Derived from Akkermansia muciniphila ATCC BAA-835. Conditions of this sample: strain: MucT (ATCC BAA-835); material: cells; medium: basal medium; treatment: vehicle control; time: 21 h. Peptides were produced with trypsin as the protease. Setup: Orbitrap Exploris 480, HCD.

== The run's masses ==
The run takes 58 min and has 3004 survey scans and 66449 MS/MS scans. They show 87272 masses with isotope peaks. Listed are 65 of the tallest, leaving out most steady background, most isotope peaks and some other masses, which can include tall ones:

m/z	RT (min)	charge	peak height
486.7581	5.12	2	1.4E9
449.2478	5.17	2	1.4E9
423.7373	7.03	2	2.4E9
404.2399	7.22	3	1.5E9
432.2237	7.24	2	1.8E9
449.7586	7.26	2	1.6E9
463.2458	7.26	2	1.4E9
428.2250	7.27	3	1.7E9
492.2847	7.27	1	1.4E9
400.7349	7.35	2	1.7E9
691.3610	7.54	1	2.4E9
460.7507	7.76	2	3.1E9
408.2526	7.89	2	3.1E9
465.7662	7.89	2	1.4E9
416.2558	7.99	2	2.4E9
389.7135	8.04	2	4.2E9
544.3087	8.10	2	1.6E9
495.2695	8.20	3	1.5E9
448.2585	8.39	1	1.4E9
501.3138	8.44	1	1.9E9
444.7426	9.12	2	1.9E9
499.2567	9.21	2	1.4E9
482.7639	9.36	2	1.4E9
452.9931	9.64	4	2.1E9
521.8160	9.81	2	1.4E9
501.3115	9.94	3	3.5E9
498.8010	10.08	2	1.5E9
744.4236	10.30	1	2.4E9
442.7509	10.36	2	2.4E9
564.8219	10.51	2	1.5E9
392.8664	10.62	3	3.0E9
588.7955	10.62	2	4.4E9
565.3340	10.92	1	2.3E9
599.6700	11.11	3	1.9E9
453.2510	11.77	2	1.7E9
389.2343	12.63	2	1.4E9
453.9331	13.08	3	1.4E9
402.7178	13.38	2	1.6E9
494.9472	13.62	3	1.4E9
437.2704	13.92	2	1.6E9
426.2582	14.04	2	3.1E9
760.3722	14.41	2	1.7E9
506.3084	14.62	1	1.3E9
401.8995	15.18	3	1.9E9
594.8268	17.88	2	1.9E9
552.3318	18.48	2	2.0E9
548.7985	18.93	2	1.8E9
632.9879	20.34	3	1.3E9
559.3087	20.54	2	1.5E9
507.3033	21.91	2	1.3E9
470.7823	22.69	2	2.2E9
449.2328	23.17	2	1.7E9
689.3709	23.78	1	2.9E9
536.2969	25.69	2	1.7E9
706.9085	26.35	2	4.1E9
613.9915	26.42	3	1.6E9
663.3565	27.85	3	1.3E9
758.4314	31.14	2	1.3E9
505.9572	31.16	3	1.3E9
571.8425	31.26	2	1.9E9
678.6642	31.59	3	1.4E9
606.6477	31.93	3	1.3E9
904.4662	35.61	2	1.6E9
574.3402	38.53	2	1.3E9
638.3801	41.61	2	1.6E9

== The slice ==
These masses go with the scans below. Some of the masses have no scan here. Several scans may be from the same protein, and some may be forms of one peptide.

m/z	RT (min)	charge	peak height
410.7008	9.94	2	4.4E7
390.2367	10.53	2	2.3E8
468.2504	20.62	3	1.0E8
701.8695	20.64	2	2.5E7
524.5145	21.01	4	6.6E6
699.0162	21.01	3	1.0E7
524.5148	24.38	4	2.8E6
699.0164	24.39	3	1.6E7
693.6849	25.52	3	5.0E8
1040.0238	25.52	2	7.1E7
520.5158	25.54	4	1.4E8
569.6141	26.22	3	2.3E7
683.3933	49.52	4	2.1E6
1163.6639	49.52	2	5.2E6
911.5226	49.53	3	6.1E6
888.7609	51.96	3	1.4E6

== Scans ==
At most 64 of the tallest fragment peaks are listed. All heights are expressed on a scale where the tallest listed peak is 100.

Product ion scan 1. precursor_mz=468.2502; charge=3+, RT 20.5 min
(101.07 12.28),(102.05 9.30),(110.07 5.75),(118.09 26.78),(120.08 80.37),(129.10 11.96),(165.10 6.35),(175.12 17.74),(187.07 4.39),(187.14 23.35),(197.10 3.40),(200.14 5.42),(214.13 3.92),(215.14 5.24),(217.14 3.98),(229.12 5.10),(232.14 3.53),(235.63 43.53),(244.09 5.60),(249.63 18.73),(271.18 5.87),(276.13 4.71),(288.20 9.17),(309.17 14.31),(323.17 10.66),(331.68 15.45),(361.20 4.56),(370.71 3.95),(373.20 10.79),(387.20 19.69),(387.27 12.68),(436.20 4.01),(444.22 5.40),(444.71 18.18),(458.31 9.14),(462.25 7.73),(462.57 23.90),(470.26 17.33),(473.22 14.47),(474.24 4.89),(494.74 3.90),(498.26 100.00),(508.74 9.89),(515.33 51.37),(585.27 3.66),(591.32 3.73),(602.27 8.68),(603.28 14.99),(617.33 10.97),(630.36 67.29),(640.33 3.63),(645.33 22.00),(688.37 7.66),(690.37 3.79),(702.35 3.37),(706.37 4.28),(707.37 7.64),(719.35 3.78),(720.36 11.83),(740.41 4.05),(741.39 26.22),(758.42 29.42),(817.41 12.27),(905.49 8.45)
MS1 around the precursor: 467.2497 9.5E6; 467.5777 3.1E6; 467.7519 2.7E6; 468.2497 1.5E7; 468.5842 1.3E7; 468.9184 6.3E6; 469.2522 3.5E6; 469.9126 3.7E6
Best hit: GRFHFQDGAVLR (secure)
Source protein: UTP--glucose-1-phosphate uridylyltransferase (Amuc_1741, B2UMK3)
Labelled peaks:
  101.07 Imm-Q
  110.07 Imm-H
  120.08 Imm-F
  175.12 y1
  197.10 b2-17
  214.13 b2
  244.09 internal-QD
  249.63 b4^2
  271.18 y2-17
  276.13 internal-FQ
  288.20 y2
  323.17 b5^2
  361.20 b3
  370.71 y7-18^2
  387.20 b6^2
  387.27 y3
  436.20 b7-17^2
  444.71 b7^2
  458.31 y4
  462.25 precursor-18^3
  462.57 precursor-17^3
  470.26 a4
  473.22 b8^2
  498.26 b4
  508.74 b9^2
  515.33 y5
  617.33 a5
  630.36 y6
  645.33 b5
  740.41 y7-18
  741.39 y7-17
  758.42 y7
  905.49 y8

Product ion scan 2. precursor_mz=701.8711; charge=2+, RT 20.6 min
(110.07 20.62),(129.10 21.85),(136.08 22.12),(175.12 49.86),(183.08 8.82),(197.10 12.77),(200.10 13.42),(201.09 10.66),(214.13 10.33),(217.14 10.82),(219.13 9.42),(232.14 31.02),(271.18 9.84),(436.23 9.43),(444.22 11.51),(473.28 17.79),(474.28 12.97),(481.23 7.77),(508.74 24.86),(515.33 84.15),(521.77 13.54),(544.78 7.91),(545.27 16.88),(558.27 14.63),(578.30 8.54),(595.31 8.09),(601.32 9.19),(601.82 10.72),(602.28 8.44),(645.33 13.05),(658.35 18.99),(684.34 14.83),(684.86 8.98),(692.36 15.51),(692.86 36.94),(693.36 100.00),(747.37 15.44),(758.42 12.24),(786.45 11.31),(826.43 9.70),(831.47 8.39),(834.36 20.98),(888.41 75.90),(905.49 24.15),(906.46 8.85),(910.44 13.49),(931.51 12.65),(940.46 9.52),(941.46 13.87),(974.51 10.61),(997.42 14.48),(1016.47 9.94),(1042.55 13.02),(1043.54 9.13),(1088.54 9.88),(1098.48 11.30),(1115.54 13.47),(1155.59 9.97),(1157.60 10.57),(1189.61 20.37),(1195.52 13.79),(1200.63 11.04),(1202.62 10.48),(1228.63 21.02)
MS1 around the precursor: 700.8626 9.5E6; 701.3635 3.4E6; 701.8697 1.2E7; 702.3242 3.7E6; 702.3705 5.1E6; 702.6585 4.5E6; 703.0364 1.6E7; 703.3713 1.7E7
The same neutral mass as scan 1, in a different charge state and at about the same time. Shared peaks include that scan's b2, b5, b9^2, y1, y5, y7 and y8.
Best hit: GRFHFQDGAVLR (secure)
Source protein: UTP--glucose-1-phosphate uridylyltransferase (Amuc_1741, B2UMK3)
Labelled peaks:
  110.07 Imm-H
  175.12 y1
  197.10 b2-17
  214.13 b2
  271.18 y2-17
  481.23 b4-17
  508.74 b9^2
  515.33 y5
  521.77 y9^2
  558.27 b10^2
  595.31 y10^2
  645.33 b5
  692.86 precursor-18^2
  693.36 precursor-17^2
  758.42 y7
  888.41 b7
  905.49 y8
  1016.47 b9
  1042.55 y9
  1115.54 b10
  1189.61 y10
  1200.63 a11
  1228.63 b11
Likely interfering peptide: GIHQPDVYPTYSEQDAER, 3+, precursor 702.32. Ions: b4 436.23, y7 834.36, b8 910.44, y8 997.42, y9 1098.48, y10 1195.52

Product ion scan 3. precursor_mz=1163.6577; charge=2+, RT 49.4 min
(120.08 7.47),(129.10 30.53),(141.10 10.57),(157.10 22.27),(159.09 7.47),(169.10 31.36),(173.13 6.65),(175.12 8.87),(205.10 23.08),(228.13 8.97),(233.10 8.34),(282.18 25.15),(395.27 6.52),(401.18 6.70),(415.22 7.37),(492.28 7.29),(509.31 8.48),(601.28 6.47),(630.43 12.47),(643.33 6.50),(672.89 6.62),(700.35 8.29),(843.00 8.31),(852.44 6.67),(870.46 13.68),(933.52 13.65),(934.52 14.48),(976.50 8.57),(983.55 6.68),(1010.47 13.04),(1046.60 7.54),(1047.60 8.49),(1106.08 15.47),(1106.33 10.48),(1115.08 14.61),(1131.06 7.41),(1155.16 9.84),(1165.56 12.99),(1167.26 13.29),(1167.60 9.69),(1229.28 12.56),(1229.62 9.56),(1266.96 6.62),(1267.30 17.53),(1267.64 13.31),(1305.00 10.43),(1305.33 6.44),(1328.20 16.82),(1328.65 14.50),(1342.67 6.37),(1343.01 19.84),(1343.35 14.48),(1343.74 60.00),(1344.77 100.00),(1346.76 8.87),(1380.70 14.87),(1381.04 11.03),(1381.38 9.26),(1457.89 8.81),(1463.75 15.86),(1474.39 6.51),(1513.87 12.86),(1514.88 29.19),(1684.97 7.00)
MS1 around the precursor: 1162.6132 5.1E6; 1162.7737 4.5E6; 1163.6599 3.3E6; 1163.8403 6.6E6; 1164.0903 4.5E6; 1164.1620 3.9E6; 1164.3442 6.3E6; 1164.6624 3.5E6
Best hit: LVDSLDGLGLPSLIGMDKLTLR (probable)
Source protein: UTP--glucose-1-phosphate uridylyltransferase (Amuc_1741, B2UMK3)
Labelled peaks:
  175.12 y1
  415.22 b4
  630.43 y5
  643.33 b6
  700.35 b7
  852.44 b9-18
  870.46 b9
  933.52 y8
  934.52 y8 13C
  983.55 b10
  1046.60 y9
  1047.60 y9 13C
  1513.87 y14

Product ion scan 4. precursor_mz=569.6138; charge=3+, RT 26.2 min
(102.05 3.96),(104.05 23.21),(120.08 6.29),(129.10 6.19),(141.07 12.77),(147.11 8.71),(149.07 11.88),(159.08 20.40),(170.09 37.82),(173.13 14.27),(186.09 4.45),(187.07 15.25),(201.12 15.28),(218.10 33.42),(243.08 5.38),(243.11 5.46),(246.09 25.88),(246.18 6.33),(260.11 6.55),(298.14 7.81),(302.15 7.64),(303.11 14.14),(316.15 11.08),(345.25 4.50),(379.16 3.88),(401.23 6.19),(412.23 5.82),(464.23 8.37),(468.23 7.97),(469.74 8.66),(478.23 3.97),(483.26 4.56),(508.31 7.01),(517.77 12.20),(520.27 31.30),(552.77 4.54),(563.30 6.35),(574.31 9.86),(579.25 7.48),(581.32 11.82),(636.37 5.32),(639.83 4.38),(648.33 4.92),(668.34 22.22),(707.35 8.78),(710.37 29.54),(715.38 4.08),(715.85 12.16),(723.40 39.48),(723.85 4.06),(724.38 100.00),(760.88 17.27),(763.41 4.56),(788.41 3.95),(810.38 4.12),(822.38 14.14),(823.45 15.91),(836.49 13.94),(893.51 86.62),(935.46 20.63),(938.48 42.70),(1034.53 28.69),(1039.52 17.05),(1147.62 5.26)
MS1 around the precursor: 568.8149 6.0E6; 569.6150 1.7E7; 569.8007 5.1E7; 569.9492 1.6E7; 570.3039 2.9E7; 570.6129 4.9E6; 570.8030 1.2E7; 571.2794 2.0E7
Best hit: GEGQGMLVLDKDMSAR (secure)
Source protein: Ferritin (Amuc_1703, B2UM77)
Labelled peaks:
  102.05 Imm-E
  104.05 Imm-M
  159.08 a2
  187.07 b2
  243.11 internal-GQG
  302.15 internal-GML
  464.23 y4
  468.23 y8^2
  517.77 y9^2
  574.31 y10^2
  579.25 y5
  639.83 y11^2
  668.34 y12^2
  707.35 y6
  723.85 y13-17^2
  760.88 y14^2
  822.38 y7
  935.46 y8
  1034.53 y9
  1147.62 y10
Likely interfering peptide: NMGLSQYVVK, 2+, precursor 569.80. Ions: y1 147.11, b2 246.09, y2 246.18, b3 303.11, y3 345.25, y4 508.31, y5 636.37, y6 723.40, y7 836.49, y8 893.51

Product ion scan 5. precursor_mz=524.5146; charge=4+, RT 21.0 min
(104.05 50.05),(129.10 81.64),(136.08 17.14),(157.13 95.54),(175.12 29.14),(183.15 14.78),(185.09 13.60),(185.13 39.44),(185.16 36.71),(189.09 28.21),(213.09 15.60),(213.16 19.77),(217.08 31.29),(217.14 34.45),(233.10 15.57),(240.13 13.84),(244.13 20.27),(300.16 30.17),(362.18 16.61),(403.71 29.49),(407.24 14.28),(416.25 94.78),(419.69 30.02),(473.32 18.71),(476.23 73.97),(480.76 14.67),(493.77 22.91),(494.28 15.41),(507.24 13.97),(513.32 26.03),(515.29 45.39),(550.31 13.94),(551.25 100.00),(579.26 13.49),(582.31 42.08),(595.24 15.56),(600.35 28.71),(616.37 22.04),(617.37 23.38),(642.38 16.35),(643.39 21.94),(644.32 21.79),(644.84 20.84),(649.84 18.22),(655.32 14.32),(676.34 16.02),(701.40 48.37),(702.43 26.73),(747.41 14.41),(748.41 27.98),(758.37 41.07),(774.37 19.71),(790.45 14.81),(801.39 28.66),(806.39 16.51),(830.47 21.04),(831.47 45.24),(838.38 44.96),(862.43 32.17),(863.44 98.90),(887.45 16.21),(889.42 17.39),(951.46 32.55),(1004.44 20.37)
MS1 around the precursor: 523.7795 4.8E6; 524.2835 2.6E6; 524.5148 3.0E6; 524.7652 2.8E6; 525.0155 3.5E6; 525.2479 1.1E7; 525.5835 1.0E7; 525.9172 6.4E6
Best hit: MIKGEGQGMLVLDKDM(+15.99)SAR (probable)
Source protein: Ferritin (Amuc_1703, B2UM77)
Labelled peaks:
  104.05 Imm-M
  175.12 y1
  217.14 a2
  362.18 y6^2
  419.69 y7^2
  476.23 y8^2
  550.31 y10-64^2
  582.31 y10^2
  676.34 y12^2
  774.37 y7-64
  801.39 b8
  838.38 y7
  887.45 y8-64
  951.46 y8
Likely interfering peptide: ALDMTVPATK, 2+, precursor 523.78. Ions: b2 185.13, b3 300.16, y4 416.25, y7 747.41, y8 862.43

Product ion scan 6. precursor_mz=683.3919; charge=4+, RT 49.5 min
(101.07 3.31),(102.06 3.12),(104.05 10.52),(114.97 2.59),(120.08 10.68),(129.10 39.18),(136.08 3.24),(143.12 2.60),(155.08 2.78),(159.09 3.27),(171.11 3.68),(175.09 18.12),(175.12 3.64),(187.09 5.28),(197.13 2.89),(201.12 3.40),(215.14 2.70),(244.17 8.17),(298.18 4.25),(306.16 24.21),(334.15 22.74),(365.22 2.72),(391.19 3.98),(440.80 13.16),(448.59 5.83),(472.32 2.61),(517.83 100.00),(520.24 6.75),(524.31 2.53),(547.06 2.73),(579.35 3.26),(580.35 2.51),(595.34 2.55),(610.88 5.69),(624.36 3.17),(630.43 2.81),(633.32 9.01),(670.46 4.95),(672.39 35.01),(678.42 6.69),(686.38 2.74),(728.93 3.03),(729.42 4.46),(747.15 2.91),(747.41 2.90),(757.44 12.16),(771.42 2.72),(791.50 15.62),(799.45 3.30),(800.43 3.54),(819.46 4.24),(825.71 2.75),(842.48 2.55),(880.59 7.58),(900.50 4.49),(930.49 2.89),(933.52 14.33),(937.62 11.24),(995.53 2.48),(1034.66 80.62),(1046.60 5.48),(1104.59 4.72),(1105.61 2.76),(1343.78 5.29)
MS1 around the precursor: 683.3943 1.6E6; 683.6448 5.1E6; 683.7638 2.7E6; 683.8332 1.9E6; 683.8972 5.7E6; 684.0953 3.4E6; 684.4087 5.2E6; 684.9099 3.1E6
Relative to scan 3, the neutral mass is about 404.24 Da heavier. The peaks in common include that scan's y1, y5, y8 and y9. Shifted by that mass: that scan's b4 to 819.46 (b7 here), b7 to 1104.59 (b10 here).
Best hit: LYKLVDSLDGLGLPSLIGMDKLTLR (probable)
Source protein: UTP--glucose-1-phosphate uridylyltransferase (Amuc_1741, B2UMK3)
Labelled peaks:
  104.05 Imm-M
  136.08 Imm-Y
  175.12 y1
  448.59 y12^3
  580.35 y10^2
  630.43 y5
  672.39 y12^2
  728.93 y13^2
  729.42 y13^2 13C
  757.44 y14^2
  819.46 b7
  933.52 y8
  1046.60 y9
  1104.59 b10
  1343.78 y12

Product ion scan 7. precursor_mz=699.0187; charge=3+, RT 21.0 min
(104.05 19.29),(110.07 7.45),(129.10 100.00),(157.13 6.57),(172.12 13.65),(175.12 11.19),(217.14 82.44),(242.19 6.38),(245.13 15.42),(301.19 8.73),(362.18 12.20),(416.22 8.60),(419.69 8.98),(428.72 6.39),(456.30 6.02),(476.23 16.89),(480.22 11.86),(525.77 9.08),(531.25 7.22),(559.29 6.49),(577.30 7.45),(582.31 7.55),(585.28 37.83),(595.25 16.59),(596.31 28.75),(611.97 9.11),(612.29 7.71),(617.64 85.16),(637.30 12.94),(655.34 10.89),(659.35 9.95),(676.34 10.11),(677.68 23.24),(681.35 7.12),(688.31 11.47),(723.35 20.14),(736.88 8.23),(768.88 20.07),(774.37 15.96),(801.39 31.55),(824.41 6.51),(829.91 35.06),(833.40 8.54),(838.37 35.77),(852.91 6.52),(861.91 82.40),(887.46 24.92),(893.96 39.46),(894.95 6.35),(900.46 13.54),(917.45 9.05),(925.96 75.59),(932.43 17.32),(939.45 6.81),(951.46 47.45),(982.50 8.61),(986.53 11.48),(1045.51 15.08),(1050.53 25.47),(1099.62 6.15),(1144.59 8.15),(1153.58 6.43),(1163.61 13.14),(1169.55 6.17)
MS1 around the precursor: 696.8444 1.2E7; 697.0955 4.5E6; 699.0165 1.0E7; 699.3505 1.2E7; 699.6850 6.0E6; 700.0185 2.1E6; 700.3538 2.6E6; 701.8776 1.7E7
The same neutral mass as scan 5, at another charge and at about the same time. Recurring here: that scan's y1, y6^2, y7, y7^2, y8, y8^2, y10^2 and y12^2.
Best hit: MIKGEGQGMLVLDKDM(+15.99)SAR (secure)
Source protein: Ferritin (Amuc_1703, B2UM77)
Labelled peaks:
  104.05 Imm-M
  175.12 y1
  217.14 a2
  242.19 internal-IK
  245.13 b2
  362.18 y6^2
  416.22 y4-64
  419.69 y7^2
  476.23 y8^2
  480.22 y4
  525.77 y9^2
  531.25 y5-64
  559.29 b5
  582.31 y10^2
  595.25 y5
  617.64 y17^3
  655.34 y18^3
  659.35 y6-64
  676.34 y12^2
  677.68 precursor-64^3
  723.35 y6
  736.88 y14-64^2
  768.88 y14^2
  774.37 y7-64
  801.39 b8
  829.91 y16-64^2
  833.40 y15^2
  838.37 y7
  852.91 y16-18^2
  861.91 y16^2
  887.46 y8-64
  893.96 y17-64^2
  917.45 y17-17^2
  925.96 y17^2
  932.43 b9
  951.46 y8
  982.50 y18^2
  986.53 y9-64
  1045.51 b10
  1050.53 y9
  1099.62 y10-64
  1144.59 b11
  1163.61 y10

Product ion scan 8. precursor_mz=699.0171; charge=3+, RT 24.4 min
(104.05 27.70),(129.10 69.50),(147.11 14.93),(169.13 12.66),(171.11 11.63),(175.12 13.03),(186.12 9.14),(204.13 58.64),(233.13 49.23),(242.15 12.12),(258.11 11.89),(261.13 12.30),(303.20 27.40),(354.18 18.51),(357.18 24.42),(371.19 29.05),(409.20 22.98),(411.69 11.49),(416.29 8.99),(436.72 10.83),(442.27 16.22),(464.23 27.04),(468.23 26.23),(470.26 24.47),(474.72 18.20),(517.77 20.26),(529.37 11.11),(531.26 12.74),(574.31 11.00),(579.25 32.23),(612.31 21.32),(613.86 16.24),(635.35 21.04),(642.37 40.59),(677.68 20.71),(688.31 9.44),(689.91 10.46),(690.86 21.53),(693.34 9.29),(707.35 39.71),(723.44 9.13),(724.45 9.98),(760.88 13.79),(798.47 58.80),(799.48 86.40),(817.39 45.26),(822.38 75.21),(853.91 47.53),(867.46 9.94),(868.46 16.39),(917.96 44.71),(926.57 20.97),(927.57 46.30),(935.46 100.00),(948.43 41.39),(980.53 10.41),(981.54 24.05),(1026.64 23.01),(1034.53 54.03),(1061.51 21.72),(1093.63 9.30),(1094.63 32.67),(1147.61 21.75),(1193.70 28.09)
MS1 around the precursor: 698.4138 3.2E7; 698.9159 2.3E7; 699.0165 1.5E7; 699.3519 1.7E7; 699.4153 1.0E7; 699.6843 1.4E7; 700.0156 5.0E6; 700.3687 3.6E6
Relative to scan 4, this peptide measures about 388.21 Da heavier. Shared peaks include scan 4's y7, y8, y8^2, y9, y9^2, y10, y10^2 and y14^2.
Best hit: M(+15.99)IKGEGQGMLVLDKDMSAR (secure)
Source protein: Ferritin (Amuc_1703, B2UM77)
Labelled peaks:
  104.05 Imm-M
  175.12 y1
  186.12 internal-KG
  233.13 a2
  261.13 b2
  354.18 y6^2
  409.20 b8^2
  411.69 y7^2
  464.23 y4
  468.23 y8^2
  474.72 b9^2
  517.77 y9^2
  531.26 b10^2
  574.31 y10^2
  579.25 y5
  612.31 y17^3
  677.68 precursor-64^3
  693.34 precursor-17^3
  707.35 y6
  760.88 y14^2
  817.39 b8
  822.38 y7
  853.91 y16^2
  917.96 y17^2
  935.46 y8
  948.43 b9
  1034.53 y9
  1061.51 b10
  1147.61 y10
Likely interfering peptide: IGAEVKPGDILVGK, 2+, precursor 698.41. Ions: y1 147.11, b2 171.11, y2 204.13, b3 242.15, y3 303.20, b4 371.19, y4 416.29, b5 470.26, y5 529.37, y8 798.47, b9 867.46, y9 926.57, b10 980.53, b11 1093.63

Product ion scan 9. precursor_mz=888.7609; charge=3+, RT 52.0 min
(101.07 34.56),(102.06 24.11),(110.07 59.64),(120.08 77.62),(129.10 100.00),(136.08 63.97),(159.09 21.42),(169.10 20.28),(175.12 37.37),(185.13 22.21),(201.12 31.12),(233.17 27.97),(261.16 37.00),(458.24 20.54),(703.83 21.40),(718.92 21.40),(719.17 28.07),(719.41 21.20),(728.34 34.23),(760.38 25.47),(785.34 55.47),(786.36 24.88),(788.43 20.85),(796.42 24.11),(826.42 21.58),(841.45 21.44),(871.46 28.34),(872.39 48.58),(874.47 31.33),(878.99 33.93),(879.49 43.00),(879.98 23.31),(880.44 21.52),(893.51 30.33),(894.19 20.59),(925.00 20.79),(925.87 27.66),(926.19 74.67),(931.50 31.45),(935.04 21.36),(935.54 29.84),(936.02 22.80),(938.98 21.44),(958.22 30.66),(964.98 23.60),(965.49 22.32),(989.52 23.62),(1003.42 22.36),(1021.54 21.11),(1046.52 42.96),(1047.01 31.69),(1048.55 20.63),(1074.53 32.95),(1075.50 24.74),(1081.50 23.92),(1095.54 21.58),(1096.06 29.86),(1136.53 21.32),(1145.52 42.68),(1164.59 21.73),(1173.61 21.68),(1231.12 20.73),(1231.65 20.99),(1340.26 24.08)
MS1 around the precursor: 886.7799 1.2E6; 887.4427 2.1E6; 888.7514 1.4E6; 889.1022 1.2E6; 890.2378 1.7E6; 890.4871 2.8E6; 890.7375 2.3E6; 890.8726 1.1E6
Best hit: not identified

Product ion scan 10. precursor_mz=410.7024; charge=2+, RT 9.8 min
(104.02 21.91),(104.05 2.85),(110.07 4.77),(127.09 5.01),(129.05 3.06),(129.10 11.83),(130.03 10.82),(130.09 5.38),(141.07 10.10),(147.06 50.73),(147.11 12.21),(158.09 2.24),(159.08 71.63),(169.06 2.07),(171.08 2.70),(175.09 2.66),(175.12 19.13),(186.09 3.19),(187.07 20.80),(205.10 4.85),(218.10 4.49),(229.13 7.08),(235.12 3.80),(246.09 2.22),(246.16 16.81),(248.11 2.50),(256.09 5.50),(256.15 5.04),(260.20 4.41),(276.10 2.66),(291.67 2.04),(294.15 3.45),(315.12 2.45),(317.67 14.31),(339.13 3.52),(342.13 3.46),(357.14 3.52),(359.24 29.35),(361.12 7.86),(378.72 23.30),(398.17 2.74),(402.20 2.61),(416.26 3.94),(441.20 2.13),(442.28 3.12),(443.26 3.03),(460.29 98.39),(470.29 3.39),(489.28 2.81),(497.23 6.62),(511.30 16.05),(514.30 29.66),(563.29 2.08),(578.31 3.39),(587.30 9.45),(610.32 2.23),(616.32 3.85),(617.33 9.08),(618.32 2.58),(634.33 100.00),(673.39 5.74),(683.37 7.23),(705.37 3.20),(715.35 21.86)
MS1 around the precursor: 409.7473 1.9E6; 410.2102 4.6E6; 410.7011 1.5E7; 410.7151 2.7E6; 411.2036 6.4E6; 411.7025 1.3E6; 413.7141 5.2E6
Best hit: none found

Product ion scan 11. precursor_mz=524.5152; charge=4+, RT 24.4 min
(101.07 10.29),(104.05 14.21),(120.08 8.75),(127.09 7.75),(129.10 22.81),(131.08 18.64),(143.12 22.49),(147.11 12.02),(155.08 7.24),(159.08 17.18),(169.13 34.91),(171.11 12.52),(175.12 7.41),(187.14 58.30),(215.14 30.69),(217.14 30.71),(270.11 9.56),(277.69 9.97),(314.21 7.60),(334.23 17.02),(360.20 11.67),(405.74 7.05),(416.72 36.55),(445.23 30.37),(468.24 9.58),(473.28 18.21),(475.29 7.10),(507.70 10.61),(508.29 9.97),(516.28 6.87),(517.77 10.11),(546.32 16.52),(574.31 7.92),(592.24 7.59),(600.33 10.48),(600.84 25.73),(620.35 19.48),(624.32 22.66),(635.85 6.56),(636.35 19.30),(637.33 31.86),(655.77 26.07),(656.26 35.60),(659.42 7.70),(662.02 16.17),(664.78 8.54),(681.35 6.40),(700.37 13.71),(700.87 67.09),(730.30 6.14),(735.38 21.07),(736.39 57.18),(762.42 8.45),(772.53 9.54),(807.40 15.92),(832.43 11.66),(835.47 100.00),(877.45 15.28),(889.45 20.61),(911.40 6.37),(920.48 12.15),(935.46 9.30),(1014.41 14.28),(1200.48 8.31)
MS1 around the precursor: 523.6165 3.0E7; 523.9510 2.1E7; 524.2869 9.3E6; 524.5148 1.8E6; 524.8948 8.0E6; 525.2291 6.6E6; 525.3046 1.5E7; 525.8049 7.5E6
Same neutral mass as scan 8, at another charge and at about the same time. A modification may sit on another residue here, which would move the fragments between the two sites. The peaks in common include that scan's y1, y8, y8^2, y9^2 and y10^2.
Best hit: MIKGEGQGM(+15.99)LVLDKDMSAR (favoured); alternatively M(+15.99)IKGEGQGMLVLDKDMSAR (outside chance)
The site of the modification is ambiguous.
Source protein: Ferritin (Amuc_1703, B2UM77)
Labelled peaks (top candidate):
  101.07 Imm-Q
  104.05 Imm-M
  175.12 y1
  217.14 a2
  468.24 y8^2
  517.77 y9^2
  574.31 y10^2
  637.33 b12^2
  807.40 b15-18^2
  935.46 y8
Likely interfering peptide: SAGPDFLNAR, 2+, precursor 524.26. Ions: b2 159.08, y3 360.20, y4 473.28, y5 620.35, y6 735.38, y7 832.43, y8 889.45

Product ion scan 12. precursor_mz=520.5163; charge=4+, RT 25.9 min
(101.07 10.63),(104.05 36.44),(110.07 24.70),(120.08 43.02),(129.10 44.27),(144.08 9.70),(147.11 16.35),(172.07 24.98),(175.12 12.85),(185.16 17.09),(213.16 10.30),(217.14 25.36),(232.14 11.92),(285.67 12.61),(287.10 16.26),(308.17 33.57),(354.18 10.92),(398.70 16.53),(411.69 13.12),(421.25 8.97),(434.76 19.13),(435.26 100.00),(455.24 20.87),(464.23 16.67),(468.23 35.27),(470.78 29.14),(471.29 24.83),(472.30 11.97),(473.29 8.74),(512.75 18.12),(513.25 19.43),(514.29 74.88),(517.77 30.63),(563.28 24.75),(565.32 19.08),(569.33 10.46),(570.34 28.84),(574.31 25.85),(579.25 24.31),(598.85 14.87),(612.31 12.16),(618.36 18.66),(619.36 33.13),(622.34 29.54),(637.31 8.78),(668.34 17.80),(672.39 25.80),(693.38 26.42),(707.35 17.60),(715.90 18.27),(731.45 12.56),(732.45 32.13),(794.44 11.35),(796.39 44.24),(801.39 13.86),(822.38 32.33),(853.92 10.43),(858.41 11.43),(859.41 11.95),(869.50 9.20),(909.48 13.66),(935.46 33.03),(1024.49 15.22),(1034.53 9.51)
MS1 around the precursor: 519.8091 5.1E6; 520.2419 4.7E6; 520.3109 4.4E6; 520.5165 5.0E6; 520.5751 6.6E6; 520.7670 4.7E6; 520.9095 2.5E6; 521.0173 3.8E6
Against scan 5, the neutral mass is about 15.99 Da lighter. Shared peaks include that scan's b8 and y1. Moved by the same mass, divided by the ion's charge: scan 5's y6^2 to 354.18, y7 to 822.38, y7^2 to 411.69, y8 to 935.46, y8^2 to 468.23.
Best hit: MIKGEGQGMLVLDKDMSAR (secure)
Source protein: Ferritin (Amuc_1703, B2UM77)
Labelled peaks:
  101.07 Imm-Q
  104.05 Imm-M
  175.12 y1
  217.14 a2
  354.18 y6^2
  411.69 y7^2
  464.23 y4
  468.23 y8^2
  517.77 y9^2
  574.31 y10^2
  579.25 y5
  612.31 y17^3
  668.34 y12^2
  707.35 y6
  801.39 b8
  822.38 y7
  853.92 y16^2
  935.46 y8
  1034.53 y9
Likely interfering peptide: NGDFTDLCAGPHVGR, 3+, precursor 520.24. Ions: b2 172.07, y2 232.14, b3 287.10, y5 565.32, y6 622.34, y7 693.38, y8 796.39, y9 909.48, y10 1024.49

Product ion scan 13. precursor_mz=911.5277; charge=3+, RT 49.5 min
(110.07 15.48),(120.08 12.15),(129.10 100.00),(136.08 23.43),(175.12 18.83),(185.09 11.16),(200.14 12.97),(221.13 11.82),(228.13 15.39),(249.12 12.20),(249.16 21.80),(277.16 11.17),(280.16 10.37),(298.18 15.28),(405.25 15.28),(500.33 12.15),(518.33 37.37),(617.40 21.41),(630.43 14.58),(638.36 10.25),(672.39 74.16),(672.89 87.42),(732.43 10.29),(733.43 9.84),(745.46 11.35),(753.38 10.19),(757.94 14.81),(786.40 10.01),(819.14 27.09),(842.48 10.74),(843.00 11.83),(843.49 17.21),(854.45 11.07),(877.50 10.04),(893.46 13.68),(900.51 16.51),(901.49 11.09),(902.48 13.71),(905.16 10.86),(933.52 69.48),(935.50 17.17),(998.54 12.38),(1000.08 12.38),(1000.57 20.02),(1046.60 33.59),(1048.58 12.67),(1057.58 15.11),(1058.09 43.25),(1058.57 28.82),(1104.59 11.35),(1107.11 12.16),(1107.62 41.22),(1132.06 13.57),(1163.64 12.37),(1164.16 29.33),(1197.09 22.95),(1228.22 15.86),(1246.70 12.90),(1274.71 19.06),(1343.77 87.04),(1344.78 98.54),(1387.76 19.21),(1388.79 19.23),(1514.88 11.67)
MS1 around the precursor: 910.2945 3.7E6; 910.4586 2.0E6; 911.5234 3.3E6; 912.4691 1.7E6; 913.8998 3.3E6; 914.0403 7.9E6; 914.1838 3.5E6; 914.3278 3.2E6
Best hit: LYKLVDSLDGLGLPSLIGMDKLTLR selected as M+2 (secure)
Source protein: UTP--glucose-1-phosphate uridylyltransferase (Amuc_1741, B2UMK3)
Labelled peaks:
  136.08 Imm-Y
  175.12 y1
  185.09 internal-PS
  228.13 internal-GLG
  249.16 a2
  277.16 b2
  280.16 internal-LPS-18
  298.18 internal-LPS
  405.25 b3
  500.33 b4-18
  518.33 b4
  617.40 b5
  630.43 y5
  672.39 y12^2
  672.89 y12^2 13C
  732.43 b6
  745.46 y6
  842.48 y16^2
  843.00 b16^2
  933.52 y8
  1000.08 y19^2
  1000.57 y19^2 13C
  1046.60 y9
  1048.58 y20-18^2
  1057.58 y20^2
  1058.09 y20^2 13C
  1104.59 b10
  1107.11 y21^2
  1107.62 y21^2 13C
  1163.64 y22^2
  1246.70 y11
  1274.71 b12
  1343.77 y12
  1344.78 y12 13C
  1387.76 b13

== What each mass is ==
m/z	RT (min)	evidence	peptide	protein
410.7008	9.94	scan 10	unknown	-
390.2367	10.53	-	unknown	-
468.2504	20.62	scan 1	GRFHFQDGAVLR	UTP--glucose-1-phosphate uridylyltransferase (B2UMK3)
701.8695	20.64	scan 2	GRFHFQDGAVLR	UTP--glucose-1-phosphate uridylyltransferase (B2UMK3)
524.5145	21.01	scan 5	MIKGEGQGMLVLDKDM(+15.99)SAR	Ferritin (B2UM77)
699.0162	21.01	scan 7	MIKGEGQGMLVLDKDM(+15.99)SAR	Ferritin (B2UM77)
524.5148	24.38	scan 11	MIKGEGQGM(+15.99)LVLDKDMSAR (site uncertain)	Ferritin (B2UM77)
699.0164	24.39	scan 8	M(+15.99)IKGEGQGMLVLDKDMSAR	Ferritin (B2UM77)
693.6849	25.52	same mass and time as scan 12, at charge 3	MIKGEGQGMLVLDKDMSAR	Ferritin (B2UM77)
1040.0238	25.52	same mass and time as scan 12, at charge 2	MIKGEGQGMLVLDKDMSAR	Ferritin (B2UM77)
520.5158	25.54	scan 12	MIKGEGQGMLVLDKDMSAR	Ferritin (B2UM77)
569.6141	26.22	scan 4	GEGQGMLVLDKDMSAR	Ferritin (B2UM77)
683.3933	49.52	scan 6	LYKLVDSLDGLGLPSLIGMDKLTLR	UTP--glucose-1-phosphate uridylyltransferase (B2UMK3)
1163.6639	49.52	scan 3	LVDSLDGLGLPSLIGMDKLTLR	UTP--glucose-1-phosphate uridylyltransferase (B2UMK3)
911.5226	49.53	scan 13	LYKLVDSLDGLGLPSLIGMDKLTLR selected as M+2	UTP--glucose-1-phosphate uridylyltransferase (B2UMK3)
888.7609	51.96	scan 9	unknown	-

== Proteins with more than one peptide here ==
- Scans 1, 2, 3, 6 and 13: 3 peptides of UTP--glucose-1-phosphate uridylyltransferase (Amuc_1741, B2UMK3). These scans cover residues 402-438 of its 461 residues.
- Scans 4, 5, 7, 8, 11 and 12: 2 peptides of Ferritin (Amuc_1703, B2UM77). These scans cover residues 138-156 of its 164 residues.